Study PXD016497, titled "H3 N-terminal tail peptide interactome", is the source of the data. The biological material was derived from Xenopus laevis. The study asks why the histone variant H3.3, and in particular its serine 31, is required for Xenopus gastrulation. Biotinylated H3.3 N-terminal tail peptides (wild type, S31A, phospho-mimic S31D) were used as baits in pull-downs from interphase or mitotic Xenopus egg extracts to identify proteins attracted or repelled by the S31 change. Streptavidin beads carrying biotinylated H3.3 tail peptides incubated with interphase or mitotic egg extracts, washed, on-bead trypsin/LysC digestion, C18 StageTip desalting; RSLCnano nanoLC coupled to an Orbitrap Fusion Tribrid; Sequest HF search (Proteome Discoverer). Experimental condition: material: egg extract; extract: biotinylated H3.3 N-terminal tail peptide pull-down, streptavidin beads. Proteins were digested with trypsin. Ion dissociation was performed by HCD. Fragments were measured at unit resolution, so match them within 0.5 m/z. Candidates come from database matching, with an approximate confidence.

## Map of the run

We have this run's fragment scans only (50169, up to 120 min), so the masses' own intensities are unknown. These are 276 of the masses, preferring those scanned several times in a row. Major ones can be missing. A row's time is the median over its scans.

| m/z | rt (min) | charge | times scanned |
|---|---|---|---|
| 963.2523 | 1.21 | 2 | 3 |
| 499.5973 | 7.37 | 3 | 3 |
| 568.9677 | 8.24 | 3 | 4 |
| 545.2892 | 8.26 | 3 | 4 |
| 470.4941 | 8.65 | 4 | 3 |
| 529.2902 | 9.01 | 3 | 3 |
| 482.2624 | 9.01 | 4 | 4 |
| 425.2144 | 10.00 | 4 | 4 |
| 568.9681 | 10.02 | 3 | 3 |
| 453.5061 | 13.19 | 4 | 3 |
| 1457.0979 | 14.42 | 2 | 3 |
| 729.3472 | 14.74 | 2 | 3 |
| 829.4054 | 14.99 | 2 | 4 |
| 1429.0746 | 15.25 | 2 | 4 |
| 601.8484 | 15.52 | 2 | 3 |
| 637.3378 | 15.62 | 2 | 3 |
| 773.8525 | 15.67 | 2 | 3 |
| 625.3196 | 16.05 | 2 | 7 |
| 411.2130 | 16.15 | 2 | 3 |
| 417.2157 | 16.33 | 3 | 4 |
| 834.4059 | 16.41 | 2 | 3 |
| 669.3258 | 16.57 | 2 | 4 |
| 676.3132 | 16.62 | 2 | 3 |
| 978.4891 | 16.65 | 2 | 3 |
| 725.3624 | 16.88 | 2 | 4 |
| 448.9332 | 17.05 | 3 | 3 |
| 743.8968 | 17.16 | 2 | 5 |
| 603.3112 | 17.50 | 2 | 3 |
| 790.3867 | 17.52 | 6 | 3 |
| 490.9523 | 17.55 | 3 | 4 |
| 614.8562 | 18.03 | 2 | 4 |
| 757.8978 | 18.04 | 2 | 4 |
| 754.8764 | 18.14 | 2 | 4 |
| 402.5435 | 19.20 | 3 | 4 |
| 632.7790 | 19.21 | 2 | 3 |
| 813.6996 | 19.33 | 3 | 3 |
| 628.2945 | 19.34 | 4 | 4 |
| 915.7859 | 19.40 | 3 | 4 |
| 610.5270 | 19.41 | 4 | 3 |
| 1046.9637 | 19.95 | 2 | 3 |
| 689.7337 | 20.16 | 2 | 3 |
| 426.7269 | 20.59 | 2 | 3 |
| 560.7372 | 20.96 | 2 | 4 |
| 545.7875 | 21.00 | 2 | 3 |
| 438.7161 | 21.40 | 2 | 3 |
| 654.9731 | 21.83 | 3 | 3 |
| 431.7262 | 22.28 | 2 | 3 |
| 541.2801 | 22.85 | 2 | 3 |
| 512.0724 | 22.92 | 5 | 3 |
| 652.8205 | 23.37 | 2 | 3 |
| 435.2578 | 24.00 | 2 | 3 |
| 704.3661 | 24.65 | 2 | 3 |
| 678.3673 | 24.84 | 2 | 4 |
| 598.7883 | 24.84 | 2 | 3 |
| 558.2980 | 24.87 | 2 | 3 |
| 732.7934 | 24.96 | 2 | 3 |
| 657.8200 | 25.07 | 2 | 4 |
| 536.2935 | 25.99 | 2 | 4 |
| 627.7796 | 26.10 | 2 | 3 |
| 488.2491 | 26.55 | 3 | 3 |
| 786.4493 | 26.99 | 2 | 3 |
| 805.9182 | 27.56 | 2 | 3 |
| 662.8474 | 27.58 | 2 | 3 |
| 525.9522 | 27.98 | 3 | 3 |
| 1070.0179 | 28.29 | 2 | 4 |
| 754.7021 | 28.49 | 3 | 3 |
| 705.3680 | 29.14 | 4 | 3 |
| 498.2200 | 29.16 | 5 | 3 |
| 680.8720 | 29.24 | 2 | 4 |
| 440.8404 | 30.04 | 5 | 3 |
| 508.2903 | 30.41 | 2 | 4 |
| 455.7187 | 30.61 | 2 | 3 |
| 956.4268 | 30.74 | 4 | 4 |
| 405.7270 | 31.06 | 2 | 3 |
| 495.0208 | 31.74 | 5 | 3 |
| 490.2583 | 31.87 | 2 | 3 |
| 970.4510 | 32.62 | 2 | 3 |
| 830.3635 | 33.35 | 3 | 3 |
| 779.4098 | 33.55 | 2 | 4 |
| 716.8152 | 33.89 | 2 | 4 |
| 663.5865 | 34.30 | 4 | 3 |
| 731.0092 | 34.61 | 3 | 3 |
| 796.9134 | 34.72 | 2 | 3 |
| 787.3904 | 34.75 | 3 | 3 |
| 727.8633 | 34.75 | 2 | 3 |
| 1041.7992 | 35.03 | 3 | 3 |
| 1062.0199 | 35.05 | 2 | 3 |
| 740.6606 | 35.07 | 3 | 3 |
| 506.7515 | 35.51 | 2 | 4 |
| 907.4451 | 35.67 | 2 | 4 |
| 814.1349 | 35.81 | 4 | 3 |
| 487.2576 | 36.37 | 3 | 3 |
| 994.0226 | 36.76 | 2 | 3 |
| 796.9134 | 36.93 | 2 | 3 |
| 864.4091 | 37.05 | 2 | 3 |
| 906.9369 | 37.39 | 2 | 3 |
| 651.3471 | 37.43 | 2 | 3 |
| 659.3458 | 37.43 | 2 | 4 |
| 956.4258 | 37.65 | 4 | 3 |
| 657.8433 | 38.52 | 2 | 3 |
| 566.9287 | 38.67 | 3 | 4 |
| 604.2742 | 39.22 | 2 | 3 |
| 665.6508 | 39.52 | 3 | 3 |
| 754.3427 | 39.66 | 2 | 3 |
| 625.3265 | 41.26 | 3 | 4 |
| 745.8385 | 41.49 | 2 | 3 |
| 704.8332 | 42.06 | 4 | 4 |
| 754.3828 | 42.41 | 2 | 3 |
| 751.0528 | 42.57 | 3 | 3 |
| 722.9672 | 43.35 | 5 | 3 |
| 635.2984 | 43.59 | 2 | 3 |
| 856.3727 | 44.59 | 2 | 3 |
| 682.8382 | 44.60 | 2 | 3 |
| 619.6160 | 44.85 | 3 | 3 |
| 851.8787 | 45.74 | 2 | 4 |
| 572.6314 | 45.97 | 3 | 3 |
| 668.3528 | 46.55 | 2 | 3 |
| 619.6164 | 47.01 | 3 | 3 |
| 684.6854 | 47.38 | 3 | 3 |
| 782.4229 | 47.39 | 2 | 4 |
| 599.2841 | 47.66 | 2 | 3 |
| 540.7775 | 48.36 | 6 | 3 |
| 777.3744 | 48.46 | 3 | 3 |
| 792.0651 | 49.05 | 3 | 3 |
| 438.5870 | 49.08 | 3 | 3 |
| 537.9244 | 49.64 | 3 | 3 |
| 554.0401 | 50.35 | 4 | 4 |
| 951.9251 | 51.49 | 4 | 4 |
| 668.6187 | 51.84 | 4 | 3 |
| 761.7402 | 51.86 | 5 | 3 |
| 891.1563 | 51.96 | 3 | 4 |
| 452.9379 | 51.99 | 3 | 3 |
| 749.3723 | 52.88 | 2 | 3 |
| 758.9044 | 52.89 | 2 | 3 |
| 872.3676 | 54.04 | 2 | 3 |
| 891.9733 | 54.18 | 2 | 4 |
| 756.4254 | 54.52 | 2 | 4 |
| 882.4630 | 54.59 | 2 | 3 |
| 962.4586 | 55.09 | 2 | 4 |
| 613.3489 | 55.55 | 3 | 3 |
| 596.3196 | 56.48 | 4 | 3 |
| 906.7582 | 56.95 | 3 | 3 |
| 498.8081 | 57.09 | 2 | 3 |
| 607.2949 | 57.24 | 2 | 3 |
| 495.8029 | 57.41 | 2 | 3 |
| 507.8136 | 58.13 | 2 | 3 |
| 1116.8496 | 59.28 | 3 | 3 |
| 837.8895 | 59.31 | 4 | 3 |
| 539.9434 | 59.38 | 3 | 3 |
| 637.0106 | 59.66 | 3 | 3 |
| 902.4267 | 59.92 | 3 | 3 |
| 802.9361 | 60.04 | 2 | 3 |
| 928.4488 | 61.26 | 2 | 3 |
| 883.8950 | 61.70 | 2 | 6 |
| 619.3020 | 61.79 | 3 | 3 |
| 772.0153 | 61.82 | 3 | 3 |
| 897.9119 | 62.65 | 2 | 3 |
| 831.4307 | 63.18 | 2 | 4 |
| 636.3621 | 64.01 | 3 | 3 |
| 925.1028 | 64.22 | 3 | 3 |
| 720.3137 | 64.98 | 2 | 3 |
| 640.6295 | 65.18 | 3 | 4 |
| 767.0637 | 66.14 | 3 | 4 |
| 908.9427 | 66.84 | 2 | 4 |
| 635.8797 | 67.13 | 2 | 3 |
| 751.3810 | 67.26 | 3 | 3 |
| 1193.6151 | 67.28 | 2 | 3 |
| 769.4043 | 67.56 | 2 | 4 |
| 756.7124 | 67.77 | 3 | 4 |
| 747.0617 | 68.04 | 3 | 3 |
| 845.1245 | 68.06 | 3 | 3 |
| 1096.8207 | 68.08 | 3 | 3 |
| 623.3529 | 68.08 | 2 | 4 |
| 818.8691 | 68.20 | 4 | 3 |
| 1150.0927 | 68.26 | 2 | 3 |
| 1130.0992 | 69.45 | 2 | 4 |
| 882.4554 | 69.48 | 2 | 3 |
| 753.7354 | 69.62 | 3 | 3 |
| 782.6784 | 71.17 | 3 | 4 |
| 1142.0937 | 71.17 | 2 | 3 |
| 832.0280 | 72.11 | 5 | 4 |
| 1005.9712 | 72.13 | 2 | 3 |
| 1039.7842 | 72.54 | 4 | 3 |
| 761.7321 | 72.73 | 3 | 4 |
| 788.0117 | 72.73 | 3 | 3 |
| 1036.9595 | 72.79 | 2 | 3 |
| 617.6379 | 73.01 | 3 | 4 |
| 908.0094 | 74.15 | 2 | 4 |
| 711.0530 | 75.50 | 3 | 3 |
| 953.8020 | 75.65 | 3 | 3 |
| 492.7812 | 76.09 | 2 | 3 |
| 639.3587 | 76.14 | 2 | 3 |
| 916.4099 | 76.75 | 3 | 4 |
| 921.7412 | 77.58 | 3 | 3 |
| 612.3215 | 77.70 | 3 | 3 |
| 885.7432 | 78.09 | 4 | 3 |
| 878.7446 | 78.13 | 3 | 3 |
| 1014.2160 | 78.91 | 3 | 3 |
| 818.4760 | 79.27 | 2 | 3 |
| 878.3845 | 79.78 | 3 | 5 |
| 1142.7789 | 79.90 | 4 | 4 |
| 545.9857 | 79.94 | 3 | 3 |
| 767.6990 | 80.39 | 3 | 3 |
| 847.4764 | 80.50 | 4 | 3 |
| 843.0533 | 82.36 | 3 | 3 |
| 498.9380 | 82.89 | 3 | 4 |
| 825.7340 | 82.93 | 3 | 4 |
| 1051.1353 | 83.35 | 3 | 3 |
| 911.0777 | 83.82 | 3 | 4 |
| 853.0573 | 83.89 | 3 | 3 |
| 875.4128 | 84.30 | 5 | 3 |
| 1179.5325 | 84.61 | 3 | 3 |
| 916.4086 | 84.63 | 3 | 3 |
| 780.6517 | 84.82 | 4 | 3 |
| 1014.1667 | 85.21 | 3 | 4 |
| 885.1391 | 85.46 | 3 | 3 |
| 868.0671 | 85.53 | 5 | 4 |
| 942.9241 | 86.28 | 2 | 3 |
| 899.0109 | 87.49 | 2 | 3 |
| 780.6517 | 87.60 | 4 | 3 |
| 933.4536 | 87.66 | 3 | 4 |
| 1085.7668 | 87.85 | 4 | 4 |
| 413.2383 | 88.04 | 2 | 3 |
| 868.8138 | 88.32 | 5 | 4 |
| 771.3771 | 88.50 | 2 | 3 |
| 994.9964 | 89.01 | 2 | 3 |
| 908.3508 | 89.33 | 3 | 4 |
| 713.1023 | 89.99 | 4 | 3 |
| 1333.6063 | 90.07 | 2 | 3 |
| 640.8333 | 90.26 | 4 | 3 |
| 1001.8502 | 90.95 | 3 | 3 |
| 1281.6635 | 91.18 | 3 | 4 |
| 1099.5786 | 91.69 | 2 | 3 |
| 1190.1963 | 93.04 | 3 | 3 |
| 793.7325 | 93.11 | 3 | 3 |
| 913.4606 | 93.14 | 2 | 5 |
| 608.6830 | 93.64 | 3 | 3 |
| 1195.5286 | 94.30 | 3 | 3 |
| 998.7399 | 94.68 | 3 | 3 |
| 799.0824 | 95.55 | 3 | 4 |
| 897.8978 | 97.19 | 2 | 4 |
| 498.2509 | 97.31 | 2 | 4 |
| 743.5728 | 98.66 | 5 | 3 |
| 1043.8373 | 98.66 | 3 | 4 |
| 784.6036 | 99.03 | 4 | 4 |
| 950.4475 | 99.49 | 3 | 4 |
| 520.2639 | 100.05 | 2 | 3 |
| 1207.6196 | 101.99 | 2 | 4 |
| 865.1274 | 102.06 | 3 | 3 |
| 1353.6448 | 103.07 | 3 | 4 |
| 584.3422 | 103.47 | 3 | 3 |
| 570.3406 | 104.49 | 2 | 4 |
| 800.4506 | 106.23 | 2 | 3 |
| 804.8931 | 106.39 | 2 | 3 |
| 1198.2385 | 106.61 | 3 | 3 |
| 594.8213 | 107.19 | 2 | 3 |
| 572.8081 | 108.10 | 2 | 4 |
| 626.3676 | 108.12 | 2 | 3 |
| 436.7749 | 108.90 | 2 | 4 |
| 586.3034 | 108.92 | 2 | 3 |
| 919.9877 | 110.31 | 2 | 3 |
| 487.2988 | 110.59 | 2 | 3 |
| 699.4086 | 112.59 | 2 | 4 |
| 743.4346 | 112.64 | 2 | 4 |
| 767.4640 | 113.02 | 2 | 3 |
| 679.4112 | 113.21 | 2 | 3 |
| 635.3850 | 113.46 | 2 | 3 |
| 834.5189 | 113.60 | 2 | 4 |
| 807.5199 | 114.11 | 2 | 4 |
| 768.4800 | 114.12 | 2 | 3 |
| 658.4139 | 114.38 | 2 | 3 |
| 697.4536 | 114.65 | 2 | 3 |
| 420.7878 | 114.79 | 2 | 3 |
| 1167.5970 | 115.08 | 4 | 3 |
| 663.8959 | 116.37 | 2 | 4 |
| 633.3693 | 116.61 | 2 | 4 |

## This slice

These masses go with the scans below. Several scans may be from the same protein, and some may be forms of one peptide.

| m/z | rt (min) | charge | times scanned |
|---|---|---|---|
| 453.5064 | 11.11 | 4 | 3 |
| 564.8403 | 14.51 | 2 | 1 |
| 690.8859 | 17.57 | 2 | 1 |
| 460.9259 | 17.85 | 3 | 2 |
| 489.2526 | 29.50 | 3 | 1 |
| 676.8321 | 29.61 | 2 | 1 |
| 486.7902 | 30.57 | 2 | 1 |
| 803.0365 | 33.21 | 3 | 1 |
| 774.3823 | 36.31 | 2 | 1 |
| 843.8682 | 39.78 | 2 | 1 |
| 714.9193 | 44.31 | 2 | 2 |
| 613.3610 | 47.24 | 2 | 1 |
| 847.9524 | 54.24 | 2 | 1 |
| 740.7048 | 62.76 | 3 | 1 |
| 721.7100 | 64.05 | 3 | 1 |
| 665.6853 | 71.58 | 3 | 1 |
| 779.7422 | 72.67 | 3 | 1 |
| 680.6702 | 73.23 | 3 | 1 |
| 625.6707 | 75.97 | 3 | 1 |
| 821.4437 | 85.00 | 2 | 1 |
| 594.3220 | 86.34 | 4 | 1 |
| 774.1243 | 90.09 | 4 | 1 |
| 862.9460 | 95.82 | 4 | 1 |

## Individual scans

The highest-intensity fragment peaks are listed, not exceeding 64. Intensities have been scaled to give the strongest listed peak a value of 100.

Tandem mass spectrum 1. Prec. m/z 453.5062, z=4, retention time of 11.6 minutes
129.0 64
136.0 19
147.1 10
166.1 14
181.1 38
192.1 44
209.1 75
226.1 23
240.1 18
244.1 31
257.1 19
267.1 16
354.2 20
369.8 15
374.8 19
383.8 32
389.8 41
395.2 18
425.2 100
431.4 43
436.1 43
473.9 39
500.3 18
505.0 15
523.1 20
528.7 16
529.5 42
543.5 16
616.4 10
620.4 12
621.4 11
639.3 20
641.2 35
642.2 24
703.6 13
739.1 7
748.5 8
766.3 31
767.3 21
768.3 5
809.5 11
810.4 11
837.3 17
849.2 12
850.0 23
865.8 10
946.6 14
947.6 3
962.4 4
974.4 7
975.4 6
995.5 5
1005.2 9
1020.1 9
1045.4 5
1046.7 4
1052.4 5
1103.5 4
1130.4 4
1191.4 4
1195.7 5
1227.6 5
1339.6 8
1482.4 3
Explained peaks:
147.1	y1 +K
244.1	y2 +P
500.3	y4 +KK
383.8	y6++ +HE
962.4	y8 +PV
209.1	b2 +AH
849.2	b8
425.2	b8++
946.6	b9 +P
473.9	b9++
1045.4	b10 +V
523.1	b10++
395.2	b11+++ +H
129.0	y1-H2O
354.2	y3-H2O
748.5	y6-H2O
181.1	a2
226.1	y2-H2O or b5++
766.3	y6 or y13++
947.6	b9 M+1
Possible sequences: {"AHAGIRENPVHEKKPK": "99%"}
Protein: Large ribosomal subunit protein uL18A (rpl5-a, P15125) (or a close relative)

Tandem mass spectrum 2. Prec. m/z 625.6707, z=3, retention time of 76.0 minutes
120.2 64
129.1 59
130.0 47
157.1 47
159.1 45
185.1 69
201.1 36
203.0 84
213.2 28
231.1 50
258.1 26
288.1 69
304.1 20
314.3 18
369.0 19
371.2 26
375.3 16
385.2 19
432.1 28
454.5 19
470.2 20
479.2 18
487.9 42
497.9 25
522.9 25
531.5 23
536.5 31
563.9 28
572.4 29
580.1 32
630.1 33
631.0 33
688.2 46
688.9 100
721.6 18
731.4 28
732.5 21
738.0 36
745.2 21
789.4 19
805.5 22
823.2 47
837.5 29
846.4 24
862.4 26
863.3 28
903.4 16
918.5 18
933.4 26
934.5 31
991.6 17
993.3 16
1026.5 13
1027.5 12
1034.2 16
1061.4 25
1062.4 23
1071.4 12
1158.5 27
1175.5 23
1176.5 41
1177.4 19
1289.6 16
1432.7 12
Explained peaks:
304.1	y2 +ER
432.1	y3 +K
731.4	y6 +SVI
862.4	y7 +M
933.4	y8 +A
1061.4	y9 +Q
531.5	y9++
1175.5	y10 +N
738.0	y13++ +SVL
823.2	y15++ +GL
231.1	b2 +TE
288.1	b3 +G
157.1	y1-H2O
1158.5	y10-NH3
213.2	b2-H2O
470.2	b5-H2O
563.9	b11-H2O++
203.0	a2
Possible sequences: {"TEGLSVLNQAMSVIKER": "99%"}
Protein: Eukaryotic translation initiation factor 2 subunit 1 (eif2s1, Q7ZTK4)

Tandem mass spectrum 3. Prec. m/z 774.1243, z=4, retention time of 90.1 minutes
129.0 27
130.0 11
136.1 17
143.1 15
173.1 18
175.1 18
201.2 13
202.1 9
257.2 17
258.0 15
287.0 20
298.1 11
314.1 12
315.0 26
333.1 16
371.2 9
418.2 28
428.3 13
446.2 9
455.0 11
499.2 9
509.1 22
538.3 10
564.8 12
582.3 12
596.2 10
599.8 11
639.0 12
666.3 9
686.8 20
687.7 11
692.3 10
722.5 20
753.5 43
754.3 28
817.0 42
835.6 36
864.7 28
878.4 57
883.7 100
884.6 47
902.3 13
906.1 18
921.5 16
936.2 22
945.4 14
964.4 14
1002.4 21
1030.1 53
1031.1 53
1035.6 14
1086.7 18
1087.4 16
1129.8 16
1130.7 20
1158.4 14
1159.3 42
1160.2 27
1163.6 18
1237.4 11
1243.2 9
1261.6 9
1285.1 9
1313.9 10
Explained peaks:
175.1	y1 +R
666.3	y12++
753.5	y14++ +SS
878.4	y16++ +HI
936.2	y17++ +D
1030.1	y19++ +GM
1086.7	y20++ +L
835.6	y24+++
864.7	y25+++ +S
883.7	y26+++ +G
333.1	b4
446.2	b5 +I
1035.6	b12
315.0	b4-H2O
Possible sequences: {"MGSGIGSGMGSLGMDHISSSIDRIVASSLDR": "90%"}
Protein: Heterogeneous nuclear ribonucleoprotein M isoform X1 (hnrnpm.L, A0A1L8HW32)

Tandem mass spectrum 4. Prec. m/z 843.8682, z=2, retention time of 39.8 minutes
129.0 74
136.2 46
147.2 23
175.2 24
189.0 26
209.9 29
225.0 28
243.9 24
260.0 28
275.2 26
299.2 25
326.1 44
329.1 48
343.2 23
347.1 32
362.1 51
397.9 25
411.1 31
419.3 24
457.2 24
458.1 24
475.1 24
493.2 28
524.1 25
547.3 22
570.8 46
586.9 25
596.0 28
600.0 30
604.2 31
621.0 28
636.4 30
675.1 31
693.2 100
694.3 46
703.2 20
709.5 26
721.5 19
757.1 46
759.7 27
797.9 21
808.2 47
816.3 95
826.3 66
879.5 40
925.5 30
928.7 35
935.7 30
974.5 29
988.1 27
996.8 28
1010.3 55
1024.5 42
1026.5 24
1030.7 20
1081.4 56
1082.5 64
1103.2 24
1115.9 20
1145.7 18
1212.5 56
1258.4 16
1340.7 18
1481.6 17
Explained peaks:
147.2	y1 +K
275.2	y2 +Q
362.1	y3 +S
693.2	y6 +PYA
879.5	y8 +AD
1010.3	y9 +M
1081.4	y10 +A
1212.5	y11 +M
1340.7	y12 +Q
189.0	b2 +MG
260.0	b3 +A
347.1	b4 +S
475.1	b5 +Q
129.0	y1-H2O
1481.6	y14-NH3
329.1	b4-H2O
457.2	b5-H2O
808.2	b8 or y7
136.2	immonium Y
694.3	y6 M+1
Possible sequences: {"MGASQMAMADPYASQK": "99%"}
Protein: RRM domain-containing protein (sfpq.S, A0A974DIL1)

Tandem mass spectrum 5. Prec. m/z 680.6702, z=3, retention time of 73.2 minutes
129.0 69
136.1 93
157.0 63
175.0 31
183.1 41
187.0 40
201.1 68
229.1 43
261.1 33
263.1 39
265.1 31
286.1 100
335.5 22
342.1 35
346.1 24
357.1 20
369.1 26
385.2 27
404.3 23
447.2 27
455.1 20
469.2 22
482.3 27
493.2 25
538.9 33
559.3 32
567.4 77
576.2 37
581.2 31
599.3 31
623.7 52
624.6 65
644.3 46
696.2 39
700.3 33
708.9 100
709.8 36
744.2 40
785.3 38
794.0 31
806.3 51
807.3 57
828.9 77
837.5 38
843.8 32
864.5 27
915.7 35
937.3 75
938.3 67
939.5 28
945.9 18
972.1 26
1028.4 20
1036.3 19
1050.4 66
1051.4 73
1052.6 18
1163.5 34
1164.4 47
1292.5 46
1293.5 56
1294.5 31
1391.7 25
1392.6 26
Explained peaks:
175.0	y1 +R
447.2	y4 +GKS
576.2	y5 +E
346.1	y6++ +D
806.3	y7 +D
937.3	y8 +M
1050.4	y9 +L
1163.5	y10 +L
1292.5	y11 +E
1391.7	y12 +V
696.2	y12++
157.0	b2 +VG
286.1	b3 +E
385.2	b4 +V
129.0	a2
357.1	a4
469.2	y8++ or b5-NH3
136.1	immonium Y
1392.6	y12 M+1
Possible sequences: {"VGEVTYVELLMDDEGKSR": "99%"}
Protein: Heterogeneous nuclear ribonucleoprotein M isoform X1 (hnrnpm.L, A0A1L8HW32)

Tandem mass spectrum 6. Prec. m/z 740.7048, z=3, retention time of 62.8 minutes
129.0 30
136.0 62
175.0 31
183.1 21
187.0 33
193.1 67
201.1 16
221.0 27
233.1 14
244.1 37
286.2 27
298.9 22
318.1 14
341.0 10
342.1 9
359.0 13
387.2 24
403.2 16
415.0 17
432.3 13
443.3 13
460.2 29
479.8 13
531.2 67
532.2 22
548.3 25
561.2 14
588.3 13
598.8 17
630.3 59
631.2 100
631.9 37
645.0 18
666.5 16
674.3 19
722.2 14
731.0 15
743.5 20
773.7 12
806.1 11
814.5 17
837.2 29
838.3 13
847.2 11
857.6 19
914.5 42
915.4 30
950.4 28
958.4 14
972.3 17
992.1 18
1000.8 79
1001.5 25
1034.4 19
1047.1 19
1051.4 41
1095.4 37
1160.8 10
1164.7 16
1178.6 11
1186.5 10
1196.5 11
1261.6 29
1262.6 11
Explained peaks:
175.0	y1 +R
403.2	y3 +ID
460.2	y4 +G
531.2	y5 +A
630.3	y6 +V
743.5	y7 +L
857.6	y8 +N
1186.5	y13
814.5	y17++
972.3	y20++ +DSL
1000.8	y21++ +G
221.0	b2 +GY
1034.4	b10
1178.6	b12 +GS
847.2	b8-NH3
645.0	b14-H2O++
193.1	a2
914.5	y9 or y19++
136.0	immonium Y
532.2	y5 M+1
Possible sequences: {"GYGDSLDRGIGSGAGNLVAGIDR": "99%"}
Protein: Heterogeneous nuclear ribonucleoprotein M isoform X1 (hnrnpm.L, A0A1L8HW32)

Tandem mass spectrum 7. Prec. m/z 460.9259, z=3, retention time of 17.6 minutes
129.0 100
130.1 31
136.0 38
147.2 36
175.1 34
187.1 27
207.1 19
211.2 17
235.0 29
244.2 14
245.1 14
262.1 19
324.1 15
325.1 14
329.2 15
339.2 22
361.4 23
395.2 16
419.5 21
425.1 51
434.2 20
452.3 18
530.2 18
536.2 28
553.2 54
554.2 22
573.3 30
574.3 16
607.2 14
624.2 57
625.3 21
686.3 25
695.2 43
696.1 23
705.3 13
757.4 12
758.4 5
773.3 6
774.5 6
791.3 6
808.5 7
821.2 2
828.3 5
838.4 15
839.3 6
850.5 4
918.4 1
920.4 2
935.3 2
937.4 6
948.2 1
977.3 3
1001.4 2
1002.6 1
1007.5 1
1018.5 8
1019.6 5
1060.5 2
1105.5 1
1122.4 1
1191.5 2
Explained peaks:
175.1	y1 +R
262.1	y2 +S
425.1	y3 +Y
553.2	y4 +Q
624.2	y5 +A
695.2	y6 +A
808.5	y7 +I
1018.5	y9 +PL
235.0	b2 +AY
573.3	b5 +KPL
686.3	b6 +I
757.4	b7 +A
828.3	b8 +A
245.1	y2-NH3
536.2	y4-NH3
607.2	y5-NH3
339.2	y6-H2O++
791.3	y7-NH3
452.3	y8-H2O++
1001.4	y9-NH3
207.1	a2
136.0	immonium Y
554.2	y4 M+1
625.3	y5 M+1
696.1	y6 M+1
758.4	b7 M+1
1002.6	y9-NH3 M+1
1019.6	y9 M+1
Possible sequences: {"AYKPLIAAQYSR": "99%"}
Protein: Elongation factor 1-gamma-B (eef1g-b, Q91375)

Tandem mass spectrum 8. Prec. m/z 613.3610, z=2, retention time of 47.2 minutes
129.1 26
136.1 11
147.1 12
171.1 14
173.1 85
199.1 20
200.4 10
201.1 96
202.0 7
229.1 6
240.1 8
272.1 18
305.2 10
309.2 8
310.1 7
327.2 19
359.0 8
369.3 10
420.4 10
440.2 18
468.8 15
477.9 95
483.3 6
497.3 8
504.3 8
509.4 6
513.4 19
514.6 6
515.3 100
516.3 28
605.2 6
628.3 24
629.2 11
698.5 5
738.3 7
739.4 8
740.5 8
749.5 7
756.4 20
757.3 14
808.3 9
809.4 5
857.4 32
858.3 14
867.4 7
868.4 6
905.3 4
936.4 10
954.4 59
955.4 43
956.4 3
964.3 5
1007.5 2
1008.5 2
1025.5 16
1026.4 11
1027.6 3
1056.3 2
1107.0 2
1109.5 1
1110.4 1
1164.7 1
Explained peaks:
147.1	y1 +K
305.2	y3 +SA
515.3	y5 +PL
628.3	y6 +I
756.4	y7 +Q
857.4	y8 +T
954.4	y9 +P
477.9	y9++
1025.5	y10 +A
513.4	y10++
201.1	b2 +SL
272.1	b3 +A
808.3	b8
129.1	y1-H2O
497.3	y5-H2O
738.3	y7-H2O
739.4	y7-NH3
420.4	y8-H2O++
936.4	y9-H2O
468.8	y9-H2O++
1007.5	y10-H2O
504.3	y10-H2O++
173.1	a2
516.3	y5 M+1
629.2	y6 M+1
809.4	b8 M+1
858.3	y8 M+1
955.4	y9 M+1
1026.4	y10 M+1
Possible sequences: {"SLAPTQIPLSAK": "99%"}
Protein: Treacher Collins-Franceschetti syndrome 1 S homeolog isoform X1 (tcof1.S, A0A8J0UYA2)

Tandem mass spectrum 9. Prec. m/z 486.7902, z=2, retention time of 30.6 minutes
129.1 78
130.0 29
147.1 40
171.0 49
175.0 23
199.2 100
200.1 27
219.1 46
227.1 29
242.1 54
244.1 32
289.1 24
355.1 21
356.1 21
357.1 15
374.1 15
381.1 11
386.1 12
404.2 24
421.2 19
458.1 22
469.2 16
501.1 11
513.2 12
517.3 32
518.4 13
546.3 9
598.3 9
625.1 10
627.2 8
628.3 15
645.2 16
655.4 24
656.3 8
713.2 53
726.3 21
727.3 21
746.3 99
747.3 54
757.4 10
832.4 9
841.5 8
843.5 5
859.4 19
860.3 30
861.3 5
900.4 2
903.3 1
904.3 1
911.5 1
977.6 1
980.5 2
Explained peaks:
147.1	y1 +K
289.1	y3 +AA
404.2	y4 +D
517.3	y5 +L
645.2	y6 +Q
746.3	y7 +T
859.4	y8 +L
227.1	b2 +LL
129.1	y1-H2O
386.1	y4-H2O
628.3	y6-NH3
199.2	a2
518.4	y5 M+1
747.3	y7 M+1
Possible sequences: {"LLTQLDAAK": "99%"}
Protein: Dynactin subunit 2-A (dctn2-a, Q66J30) (or a close relative)

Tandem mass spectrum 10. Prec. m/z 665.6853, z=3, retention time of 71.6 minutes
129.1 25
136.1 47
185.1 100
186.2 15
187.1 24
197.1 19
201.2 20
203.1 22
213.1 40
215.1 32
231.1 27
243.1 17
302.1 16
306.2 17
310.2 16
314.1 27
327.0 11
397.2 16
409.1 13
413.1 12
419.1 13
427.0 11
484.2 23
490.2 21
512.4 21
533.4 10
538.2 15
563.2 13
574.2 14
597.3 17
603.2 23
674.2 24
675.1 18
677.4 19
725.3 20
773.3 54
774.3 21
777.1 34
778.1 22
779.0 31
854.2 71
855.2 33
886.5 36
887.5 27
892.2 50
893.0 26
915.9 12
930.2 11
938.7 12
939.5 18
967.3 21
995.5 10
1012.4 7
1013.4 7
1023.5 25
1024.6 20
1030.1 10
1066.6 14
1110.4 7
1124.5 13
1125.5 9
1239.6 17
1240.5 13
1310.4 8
Explained peaks:
419.1	y3 +ERD
490.2	y4 +A
603.2	y5 +L
302.1	y5++
674.2	y6 +A
773.3	y7 +V
886.5	y8 +L
1023.5	y9 +H
512.4	y9++
1124.5	y10 +T
563.2	y10++
1239.6	y11 +D
777.1	y14++ +AEI
892.2	y16++ +TE
213.1	b2 +VL
314.1	b3 +T
939.5	y17-H2O++
185.1	a2
774.3	y7 M+1
1024.6	y9 M+1
1125.5	y10 M+1
1240.5	y11 M+1
Possible sequences: {"VLTEAEIDTHLVALAERD": "99%"}
Protein: Proteasome subunit alpha type (psma6.L, Q6AZR7)

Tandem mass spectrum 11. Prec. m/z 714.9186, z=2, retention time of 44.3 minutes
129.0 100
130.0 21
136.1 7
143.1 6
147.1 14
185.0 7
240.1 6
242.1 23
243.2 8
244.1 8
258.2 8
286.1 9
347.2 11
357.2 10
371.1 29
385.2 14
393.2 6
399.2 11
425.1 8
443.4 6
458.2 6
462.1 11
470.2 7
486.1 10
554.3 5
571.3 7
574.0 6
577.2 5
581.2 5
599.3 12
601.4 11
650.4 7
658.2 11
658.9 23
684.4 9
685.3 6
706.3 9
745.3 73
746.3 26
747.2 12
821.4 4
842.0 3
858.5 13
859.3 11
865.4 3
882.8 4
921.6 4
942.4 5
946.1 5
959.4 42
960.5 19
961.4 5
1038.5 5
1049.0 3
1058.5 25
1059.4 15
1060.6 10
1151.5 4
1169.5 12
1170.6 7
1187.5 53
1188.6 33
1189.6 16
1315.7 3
Explained peaks:
147.1	y1 +K
347.2	y3 +SI
462.1	y4 +D
745.3	y7 +PSV
858.5	y8 +L
959.4	y9 +T
1058.5	y10 +V
1187.5	y11 +E
1315.7	y12 +K
658.2	y12++
242.1	b2 +IK
371.1	b3 +E
470.2	b4 +V
571.3	b5 +T
684.4	b6 +L
1169.5	b11
129.0	y1-H2O
942.4	y9-NH3
554.3	b5-NH3
1151.5	b11-H2O
746.3	y7 M+1
960.5	y9 M+1
1059.4	y10 M+1
1188.6	y11 M+1
Possible sequences: {"IKEVTLPSVDSIK": "99%"}
Protein: Treacher Collins-Franceschetti syndrome 1 S homeolog isoform X1 (tcof1.S, A0A8J0UYA2)

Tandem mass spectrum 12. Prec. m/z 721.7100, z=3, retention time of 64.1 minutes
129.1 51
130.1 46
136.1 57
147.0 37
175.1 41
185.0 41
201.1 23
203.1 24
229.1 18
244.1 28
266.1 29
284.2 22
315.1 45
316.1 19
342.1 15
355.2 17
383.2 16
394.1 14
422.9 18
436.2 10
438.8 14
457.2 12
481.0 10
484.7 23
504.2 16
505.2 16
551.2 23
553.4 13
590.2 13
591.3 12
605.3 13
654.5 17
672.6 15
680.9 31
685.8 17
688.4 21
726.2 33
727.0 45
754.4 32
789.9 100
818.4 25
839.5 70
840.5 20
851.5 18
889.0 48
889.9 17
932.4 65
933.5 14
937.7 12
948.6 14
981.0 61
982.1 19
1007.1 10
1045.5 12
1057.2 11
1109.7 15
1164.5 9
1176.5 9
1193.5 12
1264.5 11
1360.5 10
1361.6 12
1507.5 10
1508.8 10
Explained peaks:
147.0	y1 +K
315.1	y3 +PA
436.2	y8++
1360.5	y13
680.9	y13++
1507.5	y14 +F
754.4	y14++
789.9	y15++ +A
839.5	y16++ +V
889.0	y17++ +V
932.4	y18++ +S
981.0	y19++ +P
654.5	y19+++
203.1	b2 +TT
129.1	y1-H2O
201.1	y2-NH3
185.0	b2-H2O
175.1	a2
Possible sequences: {"TTPSVVAFSSEGERLVGMPAK": "99%"}
Protein: Stress-70 protein, mitochondrial (hspa9.L, Q7ZX77)

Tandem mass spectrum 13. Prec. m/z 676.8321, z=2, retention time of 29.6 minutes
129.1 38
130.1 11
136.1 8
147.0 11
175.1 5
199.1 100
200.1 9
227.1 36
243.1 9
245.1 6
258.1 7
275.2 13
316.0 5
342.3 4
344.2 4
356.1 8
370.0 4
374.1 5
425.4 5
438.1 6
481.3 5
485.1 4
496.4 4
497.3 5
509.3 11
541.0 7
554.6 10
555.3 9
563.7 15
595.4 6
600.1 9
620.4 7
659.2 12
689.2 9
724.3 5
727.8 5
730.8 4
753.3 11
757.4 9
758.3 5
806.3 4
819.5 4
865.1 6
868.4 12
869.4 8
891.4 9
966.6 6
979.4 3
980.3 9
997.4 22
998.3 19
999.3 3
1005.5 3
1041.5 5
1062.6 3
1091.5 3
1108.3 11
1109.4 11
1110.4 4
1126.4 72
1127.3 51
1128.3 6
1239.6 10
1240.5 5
Explained peaks:
147.0	y1 +K
275.2	y2 +K
438.1	y3 +Y
509.3	y4 +A
753.3	y6 +ED
868.4	y7 +D
997.4	y8 +E
1126.4	y9 +E
563.7	y9++
1239.6	y10 +I
620.4	y10++
227.1	b2 +LI
356.1	b3 +E
485.1	b4 +E
600.1	b5 +D
129.1	y1-H2O
258.1	y2-NH3
979.4	y8-H2O
980.3	y8-NH3
1108.3	y9-H2O
199.1	a2
136.1	immonium Y
869.4	y7 M+1
1127.3	y9 M+1
1240.5	y10 M+1
Possible sequences: {"LIEEDEDAYKK": "99%"}
Protein: a variant or close relative of Large ribosomal subunit protein uL18A (rpl5-a, P15125)

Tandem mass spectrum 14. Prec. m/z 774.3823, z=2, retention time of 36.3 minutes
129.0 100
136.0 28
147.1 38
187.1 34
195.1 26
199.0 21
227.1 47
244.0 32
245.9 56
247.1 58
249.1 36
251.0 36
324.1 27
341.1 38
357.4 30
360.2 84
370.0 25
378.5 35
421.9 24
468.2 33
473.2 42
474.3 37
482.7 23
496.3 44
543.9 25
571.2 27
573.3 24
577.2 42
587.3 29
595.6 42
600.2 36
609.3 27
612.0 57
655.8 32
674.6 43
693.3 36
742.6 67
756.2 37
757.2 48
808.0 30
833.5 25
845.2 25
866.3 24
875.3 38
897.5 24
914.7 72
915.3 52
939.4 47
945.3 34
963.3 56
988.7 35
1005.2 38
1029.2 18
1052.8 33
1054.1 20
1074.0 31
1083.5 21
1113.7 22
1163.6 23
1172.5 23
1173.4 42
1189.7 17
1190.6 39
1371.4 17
Explained peaks: none made
Possible sequences: unidentified

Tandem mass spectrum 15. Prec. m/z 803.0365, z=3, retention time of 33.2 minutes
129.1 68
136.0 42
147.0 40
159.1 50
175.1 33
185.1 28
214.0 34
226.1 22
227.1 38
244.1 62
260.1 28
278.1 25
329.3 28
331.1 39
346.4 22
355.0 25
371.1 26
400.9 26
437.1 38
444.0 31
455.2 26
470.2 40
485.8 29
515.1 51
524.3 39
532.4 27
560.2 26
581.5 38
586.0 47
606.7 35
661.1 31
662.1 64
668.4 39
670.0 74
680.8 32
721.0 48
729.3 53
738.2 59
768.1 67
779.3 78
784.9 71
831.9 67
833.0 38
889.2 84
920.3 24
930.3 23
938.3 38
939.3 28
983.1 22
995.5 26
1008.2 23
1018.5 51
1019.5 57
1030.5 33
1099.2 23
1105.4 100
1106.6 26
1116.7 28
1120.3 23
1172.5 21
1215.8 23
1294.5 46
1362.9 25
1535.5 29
Explained peaks:
147.0	y1 +K
1018.5	y8
1105.4	y9 +S
768.1	y13++
889.2	y15++ +IE
995.5	y17++ +NV
779.3	y21+++
159.1	b2 +AS
331.1	b4 +GD
129.1	y1-H2O
938.3	y16++ or b18++
1106.6	y9 M+1
Possible sequences: {"ASGDSNVIENSDISPEMKEQEK": "99%"}
Protein: Ribosome receptor lysine/proline rich domain-containing protein (XELAEV_18039843mg, A0A974C8H9)

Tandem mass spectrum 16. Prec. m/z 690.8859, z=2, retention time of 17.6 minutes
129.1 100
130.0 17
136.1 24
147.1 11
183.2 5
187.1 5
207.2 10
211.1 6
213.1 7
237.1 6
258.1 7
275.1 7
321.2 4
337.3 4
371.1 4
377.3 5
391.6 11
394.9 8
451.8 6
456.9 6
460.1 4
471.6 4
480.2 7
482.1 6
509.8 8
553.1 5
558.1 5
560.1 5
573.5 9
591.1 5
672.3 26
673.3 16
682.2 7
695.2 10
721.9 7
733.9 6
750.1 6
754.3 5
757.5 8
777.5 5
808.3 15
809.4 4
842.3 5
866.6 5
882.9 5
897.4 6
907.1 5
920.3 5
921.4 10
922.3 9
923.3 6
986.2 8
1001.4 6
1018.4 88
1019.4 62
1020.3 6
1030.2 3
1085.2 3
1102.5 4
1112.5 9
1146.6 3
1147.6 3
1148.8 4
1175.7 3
Same neutral mass as scan 7, in a different charge state and at about the same time. Recurring here: scan 7's b7, y4, y6, y7 and y9.
Explained peaks:
553.1	y4
695.2	y6 +AA
808.3	y7 +I
921.4	y8 +L
1018.4	y9 +P
509.8	y9++
1146.6	y10 +K
460.1	b4
757.5	b7 +LIA
1001.4	y9-NH3
1102.5	b10-NH3
136.1	immonium Y
809.4	y7 M+1
1019.4	y9 M+1
1147.6	y10 M+1
Possible sequences: {"AYKPLIAAQYSR": "99%"}
Protein: Elongation factor 1-gamma-B (eef1g-b, Q91375)

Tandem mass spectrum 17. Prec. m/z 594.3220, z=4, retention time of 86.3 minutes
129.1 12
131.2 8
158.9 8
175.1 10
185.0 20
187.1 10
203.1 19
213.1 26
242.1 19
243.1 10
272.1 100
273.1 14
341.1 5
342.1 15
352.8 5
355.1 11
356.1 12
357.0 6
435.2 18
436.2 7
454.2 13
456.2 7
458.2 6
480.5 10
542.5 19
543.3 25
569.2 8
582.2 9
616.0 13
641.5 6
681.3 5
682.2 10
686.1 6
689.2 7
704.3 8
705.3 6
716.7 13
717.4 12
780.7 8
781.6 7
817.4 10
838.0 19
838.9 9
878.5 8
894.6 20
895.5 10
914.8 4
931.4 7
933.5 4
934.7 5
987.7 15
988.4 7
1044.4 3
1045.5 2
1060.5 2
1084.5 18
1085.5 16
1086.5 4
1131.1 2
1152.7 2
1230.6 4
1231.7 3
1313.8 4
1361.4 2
Relative to scan 2, this peptide measures about 499.27 Da heavier. Moved by the same mass, divided by the ion's charge: scan 2's y3 to 931.4 (y7 here), y6 to 1230.6 (y10 here), y13++ to 987.7 (y17++ here).
Explained peaks:
931.4	y7
1230.6	y10 +SVI
616.0	y10++
681.3	y11++ +M
838.0	y14++ +NQA
894.6	y15++ +L
987.7	y17++ +SV
129.1	y1-H2O
213.1	b2-H2O
569.2	b6-H2O
682.2	b7-H2O
203.1	a2 or y3++
Possible sequences: {"TEGLSVLNQAMSVIKERIEEK": "99%"}
Protein: Eukaryotic translation initiation factor 2 subunit 1 (eif2s1, Q7ZTK4)

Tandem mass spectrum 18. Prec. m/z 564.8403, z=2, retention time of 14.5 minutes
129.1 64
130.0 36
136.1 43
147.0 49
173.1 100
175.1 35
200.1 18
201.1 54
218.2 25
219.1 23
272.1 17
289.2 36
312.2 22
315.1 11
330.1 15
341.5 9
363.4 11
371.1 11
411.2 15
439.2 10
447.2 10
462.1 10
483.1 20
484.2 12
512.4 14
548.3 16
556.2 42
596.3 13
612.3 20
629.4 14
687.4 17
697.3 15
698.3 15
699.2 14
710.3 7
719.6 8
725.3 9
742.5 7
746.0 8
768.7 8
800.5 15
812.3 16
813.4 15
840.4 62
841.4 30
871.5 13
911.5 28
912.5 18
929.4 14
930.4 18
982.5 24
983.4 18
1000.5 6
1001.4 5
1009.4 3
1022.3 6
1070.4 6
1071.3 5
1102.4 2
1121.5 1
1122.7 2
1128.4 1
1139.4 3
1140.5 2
Explained peaks:
147.0	y1 +K
218.2	y2 +A
289.2	y3 +A
612.3	b5
725.3	b6 +L
363.4	b6++
840.4	b7 +D
911.5	b8 +A
982.5	b9 +A
200.1	y2-H2O
201.1	y2-NH3
272.1	y3-NH3
129.1	a1 or y1-H2O
556.2	prec-H2O++
841.4	b7 M+1
912.5	b8 M+1
983.4	b9 M+1
Possible sequences: {"RLLTQLDAAK": "99%"}
Protein: Dynactin subunit 2-A (dctn2-a, Q66J30) (or a close relative)

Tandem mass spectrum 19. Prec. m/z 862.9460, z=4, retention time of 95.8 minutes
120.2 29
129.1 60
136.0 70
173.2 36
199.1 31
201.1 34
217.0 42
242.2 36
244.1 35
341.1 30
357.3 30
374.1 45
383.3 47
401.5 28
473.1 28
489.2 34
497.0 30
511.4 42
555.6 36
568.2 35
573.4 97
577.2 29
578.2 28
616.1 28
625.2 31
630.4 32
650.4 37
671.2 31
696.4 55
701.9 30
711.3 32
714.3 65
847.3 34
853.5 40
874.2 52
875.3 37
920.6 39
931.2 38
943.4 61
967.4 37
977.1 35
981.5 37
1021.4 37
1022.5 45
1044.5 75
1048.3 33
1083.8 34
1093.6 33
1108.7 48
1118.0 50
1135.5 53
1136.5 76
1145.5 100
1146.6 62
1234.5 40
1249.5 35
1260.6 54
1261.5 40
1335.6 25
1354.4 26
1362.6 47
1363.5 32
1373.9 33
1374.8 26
Explained peaks:
374.1	y3 +VKK
1048.3	y9
1145.5	y10 +P
1260.6	y11 +D
1373.9	y12 +I
1044.5	y18++
696.4	y18+++
383.3	b3 +LIR
711.3	b7
1021.4	b9 +YF
511.4	b9++
1135.5	b10 +N
568.2	b10++
1362.6	b12 +LN
199.1	a2
120.2	immonium F
136.0	immonium Y
1146.6	y10 M+1
1261.5	y11 M+1
1363.5	b12 M+1
1374.8	y12 M+1
Possible sequences: {"LIRPGSSYFNLNPFEVLQIDPEATDEEVKK": "90%"}
Protein: DnaJ homolog subfamily C member 8 (XELAEV_18015121mg, A0A974DHF0)

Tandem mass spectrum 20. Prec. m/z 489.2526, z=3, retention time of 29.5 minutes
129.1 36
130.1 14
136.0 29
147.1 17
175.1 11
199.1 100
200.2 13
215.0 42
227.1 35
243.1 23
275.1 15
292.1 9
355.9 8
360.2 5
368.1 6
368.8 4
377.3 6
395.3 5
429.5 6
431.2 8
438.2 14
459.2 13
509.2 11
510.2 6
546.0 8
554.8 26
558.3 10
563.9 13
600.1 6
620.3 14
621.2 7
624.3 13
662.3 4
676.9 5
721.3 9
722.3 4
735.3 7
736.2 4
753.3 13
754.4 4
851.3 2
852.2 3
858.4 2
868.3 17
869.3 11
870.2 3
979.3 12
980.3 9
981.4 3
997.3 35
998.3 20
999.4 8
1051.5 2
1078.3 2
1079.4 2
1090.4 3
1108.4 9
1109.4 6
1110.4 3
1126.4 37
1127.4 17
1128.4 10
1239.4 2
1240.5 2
Compared with scan 13, this peptide measures about 113.09 Da heavier. The peaks in common include scan 13's y4, y6, y7, y8, y9, y9++, y10 and y10++.
Explained peaks:
147.1	y1 +K
275.1	y2 +K
438.2	y3 +Y
509.2	y4 +A
624.3	y5 +D
753.3	y6 +E
377.3	y6++
868.3	y7 +D
997.3	y8 +E
1126.4	y9 +E
563.9	y9++
1239.4	y10 +I
620.3	y10++
676.9	y11++ +L
227.1	b2 +LL
129.1	y1-H2O
735.3	y6-H2O
368.1	y6-H2O++
851.3	y7-NH3
1108.4	y9-H2O
554.8	y9-H2O++
199.1	a2
136.0	immonium Y
736.2	y6-H2O M+1
754.4	y6 M+1
869.3	y7 M+1
998.3	y8 M+1
1127.4	y9 M+1
Possible sequences: {"LLIEEDEDAYKK": "99%"}
Protein: a variant or close relative of Large ribosomal subunit protein uL18A (rpl5-a, P15125)

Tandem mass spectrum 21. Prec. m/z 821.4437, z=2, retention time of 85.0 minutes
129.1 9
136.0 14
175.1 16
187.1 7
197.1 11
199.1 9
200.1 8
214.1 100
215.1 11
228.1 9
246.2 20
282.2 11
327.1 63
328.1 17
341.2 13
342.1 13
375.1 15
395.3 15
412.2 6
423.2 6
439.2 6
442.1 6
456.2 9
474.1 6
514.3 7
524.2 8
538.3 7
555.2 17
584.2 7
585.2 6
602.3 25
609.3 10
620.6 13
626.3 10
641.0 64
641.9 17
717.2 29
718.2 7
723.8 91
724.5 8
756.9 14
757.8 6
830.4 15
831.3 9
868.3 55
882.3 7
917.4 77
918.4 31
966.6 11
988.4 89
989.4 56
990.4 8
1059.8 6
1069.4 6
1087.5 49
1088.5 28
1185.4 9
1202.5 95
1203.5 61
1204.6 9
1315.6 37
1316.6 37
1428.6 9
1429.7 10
Explained peaks:
175.1	y1 +R
246.2	y2 +A
375.1	y3 +E
474.1	y4 +V
602.3	y5 +Q
717.2	y6 +D
830.4	y7 +L
917.4	y8 +S
988.4	y9 +A
1087.5	y10 +V
1202.5	y11 +D
1315.6	y12 +L
1428.6	y13 +L
214.1	b2 +VN
327.1	b3 +L
555.2	b5 +LD
228.1	y2-H2O
456.2	y4-H2O
584.2	y5-H2O
1069.4	y10-H2O
1185.4	y11-NH3
197.1	b2-NH3
423.2	b4-NH3
538.3	b5-NH3
412.2	a4
626.3	a6
718.2	y6 M+1
831.3	y7 M+1
918.4	y8 M+1
989.4	y9 M+1
1088.5	y10 M+1
1203.5	y11 M+1
1316.6	y12 M+1
1429.7	y13 M+1
Possible sequences: {"VNLLDVASLDQVEAR": "99%"}
Protein: Dynactin subunit 2-A (dctn2-a, Q66J30) (or a close relative)

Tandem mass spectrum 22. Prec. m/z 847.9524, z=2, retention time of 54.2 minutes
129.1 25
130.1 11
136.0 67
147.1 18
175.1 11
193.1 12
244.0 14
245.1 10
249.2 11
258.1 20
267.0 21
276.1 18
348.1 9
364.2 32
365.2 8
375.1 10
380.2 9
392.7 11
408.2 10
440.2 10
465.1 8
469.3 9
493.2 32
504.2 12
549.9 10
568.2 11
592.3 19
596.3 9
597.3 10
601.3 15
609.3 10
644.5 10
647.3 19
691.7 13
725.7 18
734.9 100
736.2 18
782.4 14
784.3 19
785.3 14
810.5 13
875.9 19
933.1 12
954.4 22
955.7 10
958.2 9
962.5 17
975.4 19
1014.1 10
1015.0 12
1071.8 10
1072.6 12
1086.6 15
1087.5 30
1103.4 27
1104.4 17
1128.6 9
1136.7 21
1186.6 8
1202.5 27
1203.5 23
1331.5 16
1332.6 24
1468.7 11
Explained peaks:
147.1	y1 +K
276.1	y2 +E
375.1	y3 +V
504.2	y4 +E
975.4	y8
1103.4	y9 +Q
1202.5	y10 +V
1331.5	y11 +E
1468.7	y12 +H
734.9	y12++
364.2	b3 +LLH
493.2	b4 +E
592.3	b5 +V
962.5	b8 +QEL
596.3	b10++ +TQ
129.1	y1-H2O
258.1	y2-H2O
365.2	b3 M+1
1104.4	y9 M+1
1203.5	y10 M+1
Possible sequences: {"LLHEVQELTQEVEK": "99%"}
Protein: Dynactin subunit 2-A (dctn2-a, Q66J30) (or a close relative)

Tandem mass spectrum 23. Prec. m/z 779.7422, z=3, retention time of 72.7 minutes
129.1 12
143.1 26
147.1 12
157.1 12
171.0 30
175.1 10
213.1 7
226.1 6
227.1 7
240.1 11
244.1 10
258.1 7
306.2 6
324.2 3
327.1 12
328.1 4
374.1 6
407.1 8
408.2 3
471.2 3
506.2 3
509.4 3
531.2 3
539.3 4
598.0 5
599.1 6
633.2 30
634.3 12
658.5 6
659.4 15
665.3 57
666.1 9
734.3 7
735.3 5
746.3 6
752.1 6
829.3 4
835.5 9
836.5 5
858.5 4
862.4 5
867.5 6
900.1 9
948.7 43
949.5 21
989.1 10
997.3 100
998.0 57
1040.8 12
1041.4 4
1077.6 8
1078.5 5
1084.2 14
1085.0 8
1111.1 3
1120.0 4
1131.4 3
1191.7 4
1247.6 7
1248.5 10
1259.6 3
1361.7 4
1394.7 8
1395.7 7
Explained peaks:
147.1	y1 +K
407.1	y3 +FL
633.2	y5 +PE
734.3	y6 +T
862.4	y7 +K
1077.6	y9 +TN
1247.6	y11 +GL
1394.7	y12 +F
835.5	y14++ +FQ
900.1	y15++ +E
948.7	y16++ +P
997.3	y17++ +P
665.3	y17+++
1040.8	y18++ +S
1084.2	y19++ +S
171.0	b2 +VA
258.1	b3 +S
1361.7	b13
129.1	y1-H2O
240.1	b3-H2O
327.1	b4-H2O
143.1	a2
634.3	y5 M+1
1078.5	y9 M+1
1395.7	y12 M+1
Possible sequences: {"VASSPPEFQFGLTNKTPEFLK": "99%"}
Protein: Elongation factor 1-gamma-B (eef1g-b, Q91375)

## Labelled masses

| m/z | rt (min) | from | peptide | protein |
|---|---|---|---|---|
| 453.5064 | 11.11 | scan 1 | AHAGIRENPVHEKKPK | rpl5-a (or a close relative) |
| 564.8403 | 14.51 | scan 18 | RLLTQLDAAK | dctn2-a (or a close relative) |
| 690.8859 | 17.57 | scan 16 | AYKPLIAAQYSR | eef1g-b |
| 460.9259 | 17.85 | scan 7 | AYKPLIAAQYSR | eef1g-b |
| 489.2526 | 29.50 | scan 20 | LLIEEDEDAYKK | a variant or close relative of rpl5-a |
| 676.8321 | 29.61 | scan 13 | LIEEDEDAYKK | a variant or close relative of rpl5-a |
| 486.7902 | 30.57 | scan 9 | LLTQLDAAK | dctn2-a (or a close relative) |
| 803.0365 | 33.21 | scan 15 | ASGDSNVIENSDISPEMKEQEK | Ribosome receptor lysine/proline rich domain-containing protein (A0A974C8H9) |
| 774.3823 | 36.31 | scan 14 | unknown | - |
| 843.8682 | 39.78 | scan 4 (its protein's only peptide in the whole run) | MGASQMAMADPYASQK | sfpq.S (rests on one peptide) |
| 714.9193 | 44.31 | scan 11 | IKEVTLPSVDSIK | tcof1.S |
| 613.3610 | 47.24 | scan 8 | SLAPTQIPLSAK | tcof1.S |
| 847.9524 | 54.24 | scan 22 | LLHEVQELTQEVEK | dctn2-a (or a close relative) |
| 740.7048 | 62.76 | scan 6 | GYGDSLDRGIGSGAGNLVAGIDR | hnrnpm.L |
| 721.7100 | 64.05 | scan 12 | TTPSVVAFSSEGERLVGMPAK | hspa9.L |
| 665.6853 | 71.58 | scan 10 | VLTEAEIDTHLVALAERD | psma6.L |
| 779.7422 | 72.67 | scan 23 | VASSPPEFQFGLTNKTPEFLK | eef1g-b |
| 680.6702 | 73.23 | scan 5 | VGEVTYVELLMDDEGKSR | hnrnpm.L |
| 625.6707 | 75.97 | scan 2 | TEGLSVLNQAMSVIKER | eif2s1 |
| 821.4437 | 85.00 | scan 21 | VNLLDVASLDQVEAR | dctn2-a (or a close relative) |
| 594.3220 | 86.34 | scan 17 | TEGLSVLNQAMSVIKERIEEK | eif2s1 |
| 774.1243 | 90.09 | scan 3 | MGSGIGSGMGSLGMDHISSSIDRIVASSLDR | hnrnpm.L |
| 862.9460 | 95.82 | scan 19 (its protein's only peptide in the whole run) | LIRPGSSYFNLNPFEVLQIDPEATDEEVKK | DnaJ homolog subfamily C member 8 (A0A974DHF0) (rests on one peptide) |

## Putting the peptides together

- Scans 1, 13 and 20: 3 peptides of Large ribosomal subunit protein uL18A (rpl5-a, P15125) or of its close relatives.
- Scans 2 and 17: 2 peptides of Eukaryotic translation initiation factor 2 subunit 1 (eif2s1, Q7ZTK4). These scans cover residues 245-265 of its 315 residues.
- Scans 3, 5 and 6: 3 peptides of Heterogeneous nuclear ribonucleoprotein M isoform X1 (hnrnpm.L, A0A1L8HW32). These scans cover residues 95-112, 431-453 and 486-516 of its 742 residues.
- Scans 7, 16 and 23: 2 peptides of Elongation factor 1-gamma-B (eef1g-b, Q91375). These scans cover residues 15-26 and 31-51 of its 437 residues.
- Scans 8 and 11: 2 peptides of Treacher Collins-Franceschetti syndrome 1 S homeolog isoform X1 (tcof1.S, A0A8J0UYA2). These scans cover residues 584-595 and 1428-1440 of its 1649 residues.
- Scans 9, 18, 21 and 22: 4 peptides of Dynactin subunit 2-A (dctn2-a, Q66J30). These scans cover residues 106-119, 176-185 and 270-284 of its 403 residues. Each could also come from a close relative.